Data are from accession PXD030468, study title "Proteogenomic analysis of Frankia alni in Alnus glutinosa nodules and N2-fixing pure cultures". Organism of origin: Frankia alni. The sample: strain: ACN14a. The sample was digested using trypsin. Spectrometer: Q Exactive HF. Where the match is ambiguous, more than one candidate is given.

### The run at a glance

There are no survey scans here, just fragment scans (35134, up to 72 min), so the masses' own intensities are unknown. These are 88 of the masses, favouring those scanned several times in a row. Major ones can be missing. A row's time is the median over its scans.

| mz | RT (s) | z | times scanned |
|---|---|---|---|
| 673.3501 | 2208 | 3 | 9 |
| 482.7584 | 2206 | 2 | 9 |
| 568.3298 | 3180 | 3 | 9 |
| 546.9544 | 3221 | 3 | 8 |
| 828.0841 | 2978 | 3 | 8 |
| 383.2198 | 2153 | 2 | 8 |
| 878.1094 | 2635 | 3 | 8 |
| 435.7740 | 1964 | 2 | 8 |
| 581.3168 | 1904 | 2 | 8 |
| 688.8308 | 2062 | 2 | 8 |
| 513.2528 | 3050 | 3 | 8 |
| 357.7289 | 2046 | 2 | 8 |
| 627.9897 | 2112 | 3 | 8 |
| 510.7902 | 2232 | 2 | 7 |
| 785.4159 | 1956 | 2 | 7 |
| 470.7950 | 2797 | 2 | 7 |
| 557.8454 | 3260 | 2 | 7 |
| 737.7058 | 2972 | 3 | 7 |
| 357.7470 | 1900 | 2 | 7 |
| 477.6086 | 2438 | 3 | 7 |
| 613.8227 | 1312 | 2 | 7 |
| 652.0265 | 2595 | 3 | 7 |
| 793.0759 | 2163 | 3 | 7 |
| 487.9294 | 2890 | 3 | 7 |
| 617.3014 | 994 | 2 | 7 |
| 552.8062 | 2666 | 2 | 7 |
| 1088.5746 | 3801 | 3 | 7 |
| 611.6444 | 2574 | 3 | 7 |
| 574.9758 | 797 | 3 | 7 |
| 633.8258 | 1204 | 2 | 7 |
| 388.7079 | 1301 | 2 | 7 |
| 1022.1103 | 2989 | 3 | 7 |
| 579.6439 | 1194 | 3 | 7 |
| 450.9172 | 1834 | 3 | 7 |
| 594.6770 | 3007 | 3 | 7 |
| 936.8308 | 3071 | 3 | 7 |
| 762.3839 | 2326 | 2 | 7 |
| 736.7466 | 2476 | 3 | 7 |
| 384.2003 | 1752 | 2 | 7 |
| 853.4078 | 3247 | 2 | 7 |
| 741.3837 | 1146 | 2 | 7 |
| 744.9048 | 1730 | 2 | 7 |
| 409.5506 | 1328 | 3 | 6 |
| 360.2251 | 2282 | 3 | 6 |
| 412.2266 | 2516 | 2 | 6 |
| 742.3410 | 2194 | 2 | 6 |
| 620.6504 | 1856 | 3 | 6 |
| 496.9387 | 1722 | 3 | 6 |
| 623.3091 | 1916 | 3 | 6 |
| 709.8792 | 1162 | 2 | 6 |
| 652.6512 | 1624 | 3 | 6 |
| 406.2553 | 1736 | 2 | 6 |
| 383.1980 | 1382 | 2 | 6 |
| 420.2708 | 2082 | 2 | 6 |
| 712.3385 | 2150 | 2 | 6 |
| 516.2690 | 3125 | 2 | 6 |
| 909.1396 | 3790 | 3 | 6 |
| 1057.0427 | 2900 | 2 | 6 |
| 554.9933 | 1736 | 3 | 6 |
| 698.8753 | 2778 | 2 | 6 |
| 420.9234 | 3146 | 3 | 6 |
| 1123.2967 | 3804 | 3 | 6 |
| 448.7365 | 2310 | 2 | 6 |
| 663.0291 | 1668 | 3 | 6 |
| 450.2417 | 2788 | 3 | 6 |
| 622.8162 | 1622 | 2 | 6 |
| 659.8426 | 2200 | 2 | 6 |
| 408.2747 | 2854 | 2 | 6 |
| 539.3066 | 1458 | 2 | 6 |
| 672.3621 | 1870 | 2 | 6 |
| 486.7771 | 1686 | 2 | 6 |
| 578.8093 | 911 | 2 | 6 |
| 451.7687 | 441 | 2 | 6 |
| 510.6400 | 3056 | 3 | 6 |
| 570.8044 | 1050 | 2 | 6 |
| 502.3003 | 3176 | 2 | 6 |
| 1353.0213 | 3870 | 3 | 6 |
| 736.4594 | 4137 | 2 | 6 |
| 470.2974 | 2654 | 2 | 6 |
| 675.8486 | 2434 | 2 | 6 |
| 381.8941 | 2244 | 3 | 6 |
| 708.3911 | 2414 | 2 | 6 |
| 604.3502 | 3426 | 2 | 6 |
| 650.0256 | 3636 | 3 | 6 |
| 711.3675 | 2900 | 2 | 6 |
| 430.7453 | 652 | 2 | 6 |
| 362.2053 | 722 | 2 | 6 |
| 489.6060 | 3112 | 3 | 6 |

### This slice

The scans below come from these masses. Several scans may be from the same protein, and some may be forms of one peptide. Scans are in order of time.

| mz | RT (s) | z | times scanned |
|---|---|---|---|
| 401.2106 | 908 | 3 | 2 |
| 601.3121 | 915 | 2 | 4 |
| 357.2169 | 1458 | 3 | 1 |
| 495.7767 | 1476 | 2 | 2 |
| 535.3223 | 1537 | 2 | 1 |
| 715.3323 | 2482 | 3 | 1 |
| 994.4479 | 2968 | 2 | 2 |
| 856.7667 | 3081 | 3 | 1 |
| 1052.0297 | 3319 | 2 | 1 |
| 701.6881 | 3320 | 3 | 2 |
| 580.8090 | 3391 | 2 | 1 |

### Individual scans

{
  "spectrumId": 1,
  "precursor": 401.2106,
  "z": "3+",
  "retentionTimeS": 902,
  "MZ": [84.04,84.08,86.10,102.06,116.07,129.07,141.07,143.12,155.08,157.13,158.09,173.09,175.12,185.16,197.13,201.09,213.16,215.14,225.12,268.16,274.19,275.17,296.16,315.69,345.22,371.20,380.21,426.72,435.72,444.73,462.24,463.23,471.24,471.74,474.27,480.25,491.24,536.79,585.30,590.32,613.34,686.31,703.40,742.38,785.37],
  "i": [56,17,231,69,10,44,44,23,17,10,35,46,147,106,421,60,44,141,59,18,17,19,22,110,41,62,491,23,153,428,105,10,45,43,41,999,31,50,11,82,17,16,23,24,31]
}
Proposed peptides:
#1 ELAEEREAVR (confidence 0.99)
Protein: Malate dehydrogenase (mdh, Q0RE66)
Peaks accounted for:
- 480.25: y_8 2+
- 380.21: y_6 2+
- 444.73: y_7 2+
- 86.10: immonium L/I
- 435.72: y_7-H2O 2+
- 175.12: y_1
- 215.14: a_2
- 315.69: y_5 2+
- 102.06: a_1
- 371.20: y_6-H2O 2+
- 201.09: internal AE
- 225.12: b_2-H2O
- 84.04: immonium E-H2O
- 536.79: y_9 2+
- 173.09: internal AE-CO
- 471.24: y_8-H2O 2+
- 471.74: y_8-NH3 2+
- 474.27: y_4
- 345.22: y_3
- 158.09: y_1-NH3
- 742.38: y_6-NH3
- 296.16: b_3-H2O
- 274.19: y_2
- 613.34: y_5-NH3

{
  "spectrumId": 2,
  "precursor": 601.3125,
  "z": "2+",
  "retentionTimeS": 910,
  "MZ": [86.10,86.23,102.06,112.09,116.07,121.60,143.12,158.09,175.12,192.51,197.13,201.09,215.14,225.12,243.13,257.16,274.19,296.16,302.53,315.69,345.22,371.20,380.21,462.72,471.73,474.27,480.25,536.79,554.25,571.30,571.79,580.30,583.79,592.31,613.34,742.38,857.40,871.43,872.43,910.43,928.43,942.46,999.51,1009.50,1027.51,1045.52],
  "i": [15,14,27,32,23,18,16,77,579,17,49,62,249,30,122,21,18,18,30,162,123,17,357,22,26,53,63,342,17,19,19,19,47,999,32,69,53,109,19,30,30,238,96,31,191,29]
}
The same neutral mass as scan 1, in a different charge state and at about the same time. Recurring here: that scan's y_1, y_2, y_3, y_4, y_5 2+, y_6 2+, y_8 2+ and y_9 2+.
Proposed peptides:
#1 ELAEEREAVR (confidence 0.99)
Protein: Malate dehydrogenase (mdh, Q0RE66)
Peaks accounted for:
- 592.31: parent-H2O 2+
- 175.12: y_1
- 380.21: y_6 2+
- 536.79: y_9 2+
- 215.14: a_2
- 942.46: y_8-NH3
- 1027.51: b_9
- 315.69: y_5 2+
- 345.22: y_3
- 243.13: b_2
- 871.43: y_7-NH3
- 999.51: a_9
- 158.09: y_1-NH3
- 742.38: y_6-NH3
- 480.25: y_8 2+
- 201.09: internal AE
- 474.27: y_4
- 857.40: b_7
- 613.34: y_5-NH3
- 112.09: immonium R-NH3
- 1009.50: b_9-H2O
- 928.43: b_8
- 225.12: b_2-H2O
- 910.43: b_8-H2O
- 102.06: a_1
- 471.73: y_8-NH3 2+
- 257.16: y_2-NH3
- 296.16: b_3-H2O
- 274.19: y_2
- 554.25: b_5-H2O
- 371.20: y_6-H2O 2+
- 86.10: immonium L/I

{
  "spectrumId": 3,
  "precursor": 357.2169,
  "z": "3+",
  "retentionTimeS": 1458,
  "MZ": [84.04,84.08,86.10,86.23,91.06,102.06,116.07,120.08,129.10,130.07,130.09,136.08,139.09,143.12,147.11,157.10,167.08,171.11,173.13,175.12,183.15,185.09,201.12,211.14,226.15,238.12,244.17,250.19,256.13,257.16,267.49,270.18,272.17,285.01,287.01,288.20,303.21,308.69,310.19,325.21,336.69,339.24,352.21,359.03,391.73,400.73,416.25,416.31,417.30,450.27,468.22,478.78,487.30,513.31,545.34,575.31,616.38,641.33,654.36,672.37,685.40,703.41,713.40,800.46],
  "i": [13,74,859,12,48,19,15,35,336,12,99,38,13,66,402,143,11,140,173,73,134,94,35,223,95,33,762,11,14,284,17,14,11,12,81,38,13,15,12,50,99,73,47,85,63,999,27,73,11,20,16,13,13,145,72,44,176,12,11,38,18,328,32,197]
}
Proposed peptides:
#1 LGVPSAEIRK (confidence 0.99)
Protein: Malate dehydrogenase (mdh, Q0RE66)
Peaks accounted for:
- 400.73: y_7 2+
- 86.10: immonium L/I
- 147.11: y_1
- 129.10: y_1-H2O
- 703.41: y_6
- 800.46: y_7
- 616.38: y_5
- 157.10: internal GV
- 171.11: b_2
- 130.09: y_1-NH3
- 185.09: internal PS
- 84.08: immonium K-NH3
- 545.34: y_4
- 143.12: a_2
- 391.73: y_7-H2O 2+
- 352.21: y_6 2+
- 238.12: internal PSA-H2O
- 450.27: y_8 2+
- 102.06: immonium E
- 685.40: y_6-H2O
- 267.49: y_7 3+
- 308.69: y_5 2+
- 270.18: b_3
- 256.13: internal PSA
- 478.78: y_9 2+
- 303.21: y_2
- 84.04: immonium E-H2O
- 654.36: internal PSAEIR
- 167.08: internal PS-H2O

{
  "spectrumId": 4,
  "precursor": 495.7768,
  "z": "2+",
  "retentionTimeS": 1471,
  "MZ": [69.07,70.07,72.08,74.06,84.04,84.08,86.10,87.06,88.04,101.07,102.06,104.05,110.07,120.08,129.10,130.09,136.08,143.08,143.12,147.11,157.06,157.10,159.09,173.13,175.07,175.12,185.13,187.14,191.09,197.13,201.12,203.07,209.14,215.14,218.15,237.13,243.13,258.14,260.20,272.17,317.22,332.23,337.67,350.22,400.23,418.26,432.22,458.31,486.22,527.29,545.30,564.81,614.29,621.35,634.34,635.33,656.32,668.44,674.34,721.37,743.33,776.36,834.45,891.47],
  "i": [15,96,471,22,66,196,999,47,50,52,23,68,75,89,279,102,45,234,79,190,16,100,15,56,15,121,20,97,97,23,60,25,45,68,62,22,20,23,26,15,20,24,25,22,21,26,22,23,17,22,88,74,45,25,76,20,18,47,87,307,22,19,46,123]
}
Proposed peptides:
#1 VGISTDTVAK (confidence 0.99)
Protein: thioredoxin-dependent peroxiredoxin (bcp, Q0RHE5)
Peaks accounted for:
- 86.10: immonium L/I
- 72.08: immonium V
- 721.37: y_7
- 129.10: a_2
- 84.08: immonium K-NH3
- 147.11: y_1
- 891.47: y_9
- 130.09: y_1-NH3
- 157.10: b_2
- 674.34: b_7
- 634.34: y_6
- 218.15: y_2
- 201.12: y_2-NH3
- 88.04: immonium D
- 834.45: y_8
- 418.26: y_4
- 258.14: y_5-H2O 2+
- 74.06: immonium T
- 317.22: y_3
- 656.32: b_7-H2O

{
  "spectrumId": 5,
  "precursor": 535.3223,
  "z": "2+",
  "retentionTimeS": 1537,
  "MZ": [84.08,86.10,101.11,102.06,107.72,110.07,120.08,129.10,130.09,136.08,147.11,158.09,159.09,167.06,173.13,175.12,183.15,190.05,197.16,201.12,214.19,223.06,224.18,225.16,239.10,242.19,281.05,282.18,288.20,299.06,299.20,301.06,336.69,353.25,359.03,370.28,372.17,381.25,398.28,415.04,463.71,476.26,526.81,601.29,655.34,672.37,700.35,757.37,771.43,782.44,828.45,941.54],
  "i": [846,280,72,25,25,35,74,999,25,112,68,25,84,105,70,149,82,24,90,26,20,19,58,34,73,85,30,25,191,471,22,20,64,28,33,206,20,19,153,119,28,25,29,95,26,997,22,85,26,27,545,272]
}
Proposed peptides:
#1 KLGVPSAEIR (confidence 0.99)
Protein: Malate dehydrogenase (mdh, Q0RE66)
Peaks accounted for:
- 672.37: y_6
- 84.08: immonium K-NH3
- 828.45: y_8
- 86.10: immonium L/I
- 941.54: y_9
- 370.28: a_4
- 288.20: y_2
- 398.28: b_4
- 175.12: y_1
- 242.19: b_2
- 101.11: a_1
- 336.69: y_6 2+
- 224.18: b_2-H2O
- 225.16: b_2-NH3
- 526.81: parent-NH3 2+
- 782.44: b_8
- 655.34: y_6-NH3
- 771.43: y_7
- 282.18: b_3-NH3
- 158.09: y_1-NH3
- 102.06: immonium E
- 299.20: b_3
- 214.19: a_2
- 381.25: b_4-NH3

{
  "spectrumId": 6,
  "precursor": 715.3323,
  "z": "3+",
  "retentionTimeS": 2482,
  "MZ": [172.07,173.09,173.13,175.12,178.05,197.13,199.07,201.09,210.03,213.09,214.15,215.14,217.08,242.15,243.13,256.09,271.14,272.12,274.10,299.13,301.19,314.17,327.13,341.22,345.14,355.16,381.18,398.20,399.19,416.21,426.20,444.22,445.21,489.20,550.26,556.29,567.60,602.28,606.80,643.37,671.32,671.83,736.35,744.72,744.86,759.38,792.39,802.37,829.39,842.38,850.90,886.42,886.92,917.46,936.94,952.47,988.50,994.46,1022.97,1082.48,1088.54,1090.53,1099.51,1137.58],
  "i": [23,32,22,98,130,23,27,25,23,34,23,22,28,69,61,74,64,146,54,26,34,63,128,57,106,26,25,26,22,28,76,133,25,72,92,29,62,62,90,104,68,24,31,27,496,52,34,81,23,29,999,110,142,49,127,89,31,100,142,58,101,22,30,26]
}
Proposed peptides:
#1 VGDTAPDFELPDEDNTPRR (confidence 0.99)
Protein: thioredoxin-dependent peroxiredoxin (bcp, Q0RHE5)
Peaks accounted for:
- 850.90: y_14 2+
- 744.86: y_12 2+
- 272.12: b_3
- 1022.97: y_18 2+
- 886.92: y_15 2+ isotope
- 936.94: y_16 2+
- 886.42: y_15 2+
- 345.14: internal GDTA
- 643.37: y_5
- 994.46: y_17 2+
- 175.12: y_1
- 550.26: y_9 2+
- 606.80: y_10 2+
- 802.37: y_13 2+
- 426.20: b_5-H2O
- 256.09: internal GDT-H2O
- 489.20: internal PDFE
- 671.32: y_11 2+
- 602.28: internal PDFEL
- 243.13: internal EL
- 1082.48: y_9-NH3
- 274.10: internal GDT
- 213.09: internal PD
- 173.09: internal TA
- 1099.51: y_9
- 842.38: y_14-NH3 2+
- 217.08: internal DT
- 199.07: internal DT-H2O
- 355.16: b_4-H2O
- 215.14: internal EL-CO

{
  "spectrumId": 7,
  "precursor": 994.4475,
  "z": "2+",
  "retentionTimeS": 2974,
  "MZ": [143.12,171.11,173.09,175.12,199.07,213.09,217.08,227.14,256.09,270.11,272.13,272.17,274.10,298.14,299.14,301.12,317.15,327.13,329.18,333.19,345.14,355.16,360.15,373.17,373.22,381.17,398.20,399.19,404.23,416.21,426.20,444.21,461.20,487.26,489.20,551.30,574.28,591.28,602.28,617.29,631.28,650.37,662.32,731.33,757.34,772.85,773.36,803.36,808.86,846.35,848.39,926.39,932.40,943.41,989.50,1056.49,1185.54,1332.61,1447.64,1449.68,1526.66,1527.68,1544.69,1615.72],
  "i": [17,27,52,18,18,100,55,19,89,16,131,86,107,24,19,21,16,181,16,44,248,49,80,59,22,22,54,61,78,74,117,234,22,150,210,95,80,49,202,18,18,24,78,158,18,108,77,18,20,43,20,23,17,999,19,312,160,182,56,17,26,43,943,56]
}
Relative to scan 6, the neutral mass is about 156.09 Da lighter. Shared peaks include that scan's b_3 and y_1. Shifted by that mass, divided by the ion's charge: that scan's y_9 to 943.41 (y_8 here), y_14 2+ to 772.85 (y_13 2+ here).
Proposed peptides:
#1 VGDTAPDFELPDEDNTPR (confidence 0.99)
Protein: thioredoxin-dependent peroxiredoxin (bcp, Q0RHE5)
Peaks accounted for:
- 943.41: y_8
- 1544.69: y_13
- 1056.49: y_9
- 345.14: internal GDTA
- 444.21: b_5
- 489.20: internal PDFE
- 602.28: y_5
- 1332.61: y_11
- 1185.54: y_10
- 731.33: y_6
- 487.26: y_4
- 272.13: b_3
- 426.20: b_5-H2O
- 772.85: y_13 2+
- 274.10: internal GDT
- 213.09: internal PD
- 256.09: internal GDT-H2O
- 272.17: y_2
- 360.15: internal PDF
- 416.21: a_5
- 373.17: b_4
- 1615.72: y_14
- 1447.64: y_12
- 217.08: internal DT
- 173.09: internal TA
- 355.16: b_4-H2O
- 846.35: y_7
- 1526.66: y_13-H2O
- 926.39: y_8-NH3
- 373.22: y_3
- 199.07: internal DT-H2O
- 803.36: b_8
- 175.12: y_1
- 932.40: b_9

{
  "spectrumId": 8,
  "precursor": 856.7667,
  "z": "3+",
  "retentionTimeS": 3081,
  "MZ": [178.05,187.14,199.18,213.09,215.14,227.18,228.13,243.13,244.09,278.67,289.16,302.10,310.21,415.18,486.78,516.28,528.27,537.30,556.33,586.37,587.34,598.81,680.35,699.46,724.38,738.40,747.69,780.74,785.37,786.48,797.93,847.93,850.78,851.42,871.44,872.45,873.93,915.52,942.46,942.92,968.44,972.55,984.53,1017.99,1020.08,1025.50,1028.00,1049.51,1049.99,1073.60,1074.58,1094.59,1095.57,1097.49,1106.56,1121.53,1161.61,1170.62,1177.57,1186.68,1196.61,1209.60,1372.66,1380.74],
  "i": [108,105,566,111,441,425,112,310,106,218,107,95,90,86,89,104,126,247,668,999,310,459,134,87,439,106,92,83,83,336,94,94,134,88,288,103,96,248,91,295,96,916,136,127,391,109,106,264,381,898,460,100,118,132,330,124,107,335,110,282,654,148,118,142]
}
Proposed peptides:
#1 ITIWGNHSATQYPDIFHAQVGGR (confidence 0.99)
Protein: Malate dehydrogenase (mdh, Q0RE66)
Peaks accounted for:
- 1196.61: y_11
- 598.81: y_11 2+
- 215.14: b_2
- 724.38: y_7
- 871.44: y_8
- 1209.60: b_11
- 984.53: y_9
- 680.35: y_12 2+
- 1017.99: b_18-H2O 2+
- 1372.66: b_12
- 1177.57: y_21 2+
- 289.16: y_3
- 1028.00: y_19 2+
- 187.14: a_2
- 516.28: y_5
- 873.93: y_16 2+
- 747.69: y_20 3+
- 942.46: y_17 2+
- 310.21: b_3-H2O

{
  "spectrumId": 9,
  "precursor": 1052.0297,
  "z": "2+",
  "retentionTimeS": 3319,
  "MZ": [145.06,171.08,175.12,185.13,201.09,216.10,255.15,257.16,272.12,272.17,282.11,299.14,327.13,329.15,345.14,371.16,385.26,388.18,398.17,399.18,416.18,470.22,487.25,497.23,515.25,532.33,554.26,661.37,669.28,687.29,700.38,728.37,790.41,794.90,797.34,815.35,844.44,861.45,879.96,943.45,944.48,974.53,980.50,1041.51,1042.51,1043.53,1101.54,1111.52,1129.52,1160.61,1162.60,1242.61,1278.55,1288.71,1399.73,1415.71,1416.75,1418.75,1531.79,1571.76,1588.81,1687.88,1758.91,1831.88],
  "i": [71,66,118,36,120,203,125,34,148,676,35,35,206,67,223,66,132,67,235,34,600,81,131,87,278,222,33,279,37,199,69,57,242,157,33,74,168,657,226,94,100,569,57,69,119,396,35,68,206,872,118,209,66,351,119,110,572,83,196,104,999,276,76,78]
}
Proposed peptides:
#1 SGAEAVGDQKWIAEEFIPR (confidence 0.99)
Protein: Malate dehydrogenase (mdh, Q0RE66)
Peaks accounted for:
- 1588.81: y_13
- 1160.61: y_9
- 272.17: y_2
- 861.45: y_7
- 416.18: b_5
- 1416.75: y_11
- 974.53: y_8
- 1043.53: parent-NH3 2+
- 1288.71: y_10
- 661.37: y_5
- 515.25: b_6
- 1687.88: y_14
- 790.41: y_6
- 398.17: b_5-H2O
- 879.96: y_15 2+
- 345.14: b_4
- 532.33: y_4
- 1242.61: b_12
- 327.13: b_4-H2O
- 1129.52: b_11
- 216.10: b_3
- 687.29: b_8
- 1531.79: y_12
- 844.44: y_14 2+
- 794.90: y_13 2+
- 272.12: internal AEA
- 385.26: y_3
- 487.25: a_6
- 255.15: y_2-NH3
- 201.09: internal AE
- 1399.73: y_11-NH3
- 175.12: y_1
- 944.48: y_16 2+
- 943.45: b_10
- 497.23: b_6-H2O
- 1831.88: b_17
- 1758.91: y_15
- 815.35: b_9
- 145.06: b_2
- 700.38: y_11-NH3 2+
- 1111.52: b_11-H2O
- 388.18: a_5
- 329.15: internal GAEA
- 669.28: b_8-H2O
- 185.13: internal IA
- 257.16: internal QK
- 797.34: b_9-H2O
- 554.26: b_7-H2O

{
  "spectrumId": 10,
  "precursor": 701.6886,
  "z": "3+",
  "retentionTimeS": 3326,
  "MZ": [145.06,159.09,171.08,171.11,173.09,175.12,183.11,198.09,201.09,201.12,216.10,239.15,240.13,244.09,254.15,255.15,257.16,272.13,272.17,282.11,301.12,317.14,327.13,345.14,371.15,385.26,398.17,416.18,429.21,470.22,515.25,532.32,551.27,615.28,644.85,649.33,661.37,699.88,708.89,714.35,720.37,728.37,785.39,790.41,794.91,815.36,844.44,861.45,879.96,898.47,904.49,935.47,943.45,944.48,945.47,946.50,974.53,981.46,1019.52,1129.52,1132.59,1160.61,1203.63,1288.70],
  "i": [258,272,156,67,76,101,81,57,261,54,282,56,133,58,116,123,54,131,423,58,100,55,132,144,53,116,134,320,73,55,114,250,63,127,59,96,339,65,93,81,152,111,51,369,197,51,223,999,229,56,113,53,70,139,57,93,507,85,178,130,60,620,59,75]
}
Same neutral mass as scan 9, in a different charge state and at about the same time. Recurring here: scan 9's y_7, y_8, y_9, y_10, y_13 2+, y_14 2+, y_15 2+ and y_16 2+.
Proposed peptides:
#1 SGAEAVGDQKWIAEEFIPR (confidence 0.99)
Protein: Malate dehydrogenase (mdh, Q0RE66)
Peaks accounted for:
- 861.45: y_7
- 1160.61: y_9
- 974.53: y_8
- 272.17: y_2
- 790.41: y_6
- 661.37: y_5
- 416.18: b_5
- 216.10: b_3
- 159.09: immonium W
- 201.09: internal AE
- 145.06: b_2
- 532.32: y_4
- 879.96: y_15 2+
- 844.44: y_14 2+
- 794.91: y_13 2+
- 345.14: b_4
- 944.48: y_16 2+
- 398.17: b_5-H2O
- 327.13: b_4-H2O
- 272.13: internal AEA
- 1129.52: b_11
- 255.15: y_2-NH3
- 385.26: y_3
- 515.25: b_6
- 175.12: y_1
- 301.12: internal GDQ
- 708.89: y_11 2+
- 173.09: internal AE-CO
- 1288.70: y_10
- 429.21: internal GDQK
- 943.45: b_10
- 171.11: internal AV
- 699.88: y_11-H2O 2+
- 644.85: y_10 2+
- 244.09: internal DQ
- 198.09: b_3-H2O
- 317.14: a_4
- 257.16: internal QK
- 935.47: y_16-H2O 2+
- 815.36: b_9

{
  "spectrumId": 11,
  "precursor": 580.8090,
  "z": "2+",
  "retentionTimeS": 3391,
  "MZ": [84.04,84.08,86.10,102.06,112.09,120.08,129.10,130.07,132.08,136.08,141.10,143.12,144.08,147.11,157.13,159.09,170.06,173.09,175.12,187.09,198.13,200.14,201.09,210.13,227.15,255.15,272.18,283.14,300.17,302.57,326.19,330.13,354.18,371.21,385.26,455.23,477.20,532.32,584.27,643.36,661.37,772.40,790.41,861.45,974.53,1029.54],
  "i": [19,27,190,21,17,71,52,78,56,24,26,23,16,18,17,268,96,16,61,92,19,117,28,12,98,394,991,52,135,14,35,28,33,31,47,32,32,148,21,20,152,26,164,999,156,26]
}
Relative to scan 10, this peptide measures about 942.44 Da lighter. Recurring here: scan 10's y_1, y_2, y_3, y_4, y_5, y_6, y_7 and y_8.
Proposed peptides:
#1 WIAEEFIPR (confidence 0.99)
Protein: Malate dehydrogenase (mdh, Q0RE66)
Peaks accounted for:
- 861.45: y_7
- 272.18: y_2
- 255.15: y_2-NH3
- 159.09: immonium W
- 86.10: immonium L/I
- 790.41: y_6
- 974.53: y_8
- 661.37: y_5
- 532.32: y_4
- 300.17: b_2
- 120.08: immonium F
- 175.12: y_1
- 385.26: y_3
- 477.20: internal AEEF
- 371.21: b_3
- 201.09: internal AE
- 330.13: internal AEE
- 772.40: y_6-H2O
- 102.06: immonium E
- 643.36: y_5-H2O
- 84.04: immonium E-H2O
- 112.09: immonium R-NH3
- 173.09: internal AE-CO

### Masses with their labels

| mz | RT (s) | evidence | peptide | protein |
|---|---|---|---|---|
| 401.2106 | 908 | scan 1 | ELAEEREAVR | mdh |
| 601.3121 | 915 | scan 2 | ELAEEREAVR | mdh |
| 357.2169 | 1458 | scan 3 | LGVPSAEIRK | mdh |
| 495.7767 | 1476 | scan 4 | VGISTDTVAK | bcp |
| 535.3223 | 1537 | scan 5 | KLGVPSAEIR | mdh |
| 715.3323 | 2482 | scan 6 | VGDTAPDFELPDEDNTPRR | bcp |
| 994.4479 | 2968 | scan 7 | VGDTAPDFELPDEDNTPR | bcp |
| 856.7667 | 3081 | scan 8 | ITIWGNHSATQYPDIFHAQVGGR | mdh |
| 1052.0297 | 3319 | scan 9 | SGAEAVGDQKWIAEEFIPR | mdh |
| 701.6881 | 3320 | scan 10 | SGAEAVGDQKWIAEEFIPR | mdh |
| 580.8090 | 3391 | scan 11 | WIAEEFIPR | mdh |

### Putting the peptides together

- Scans 1, 2, 3, 5, 8, 9, 10 and 11: 6 peptides of Malate dehydrogenase (mdh, Q0RE66). These scans cover residues 171-223 and 315-324 of its 329 residues.
- Scans 4, 6 and 7: 3 peptides of thioredoxin-dependent peroxiredoxin (bcp, Q0RHE5). These scans cover residues 16-34 and 79-88 of its 161 residues.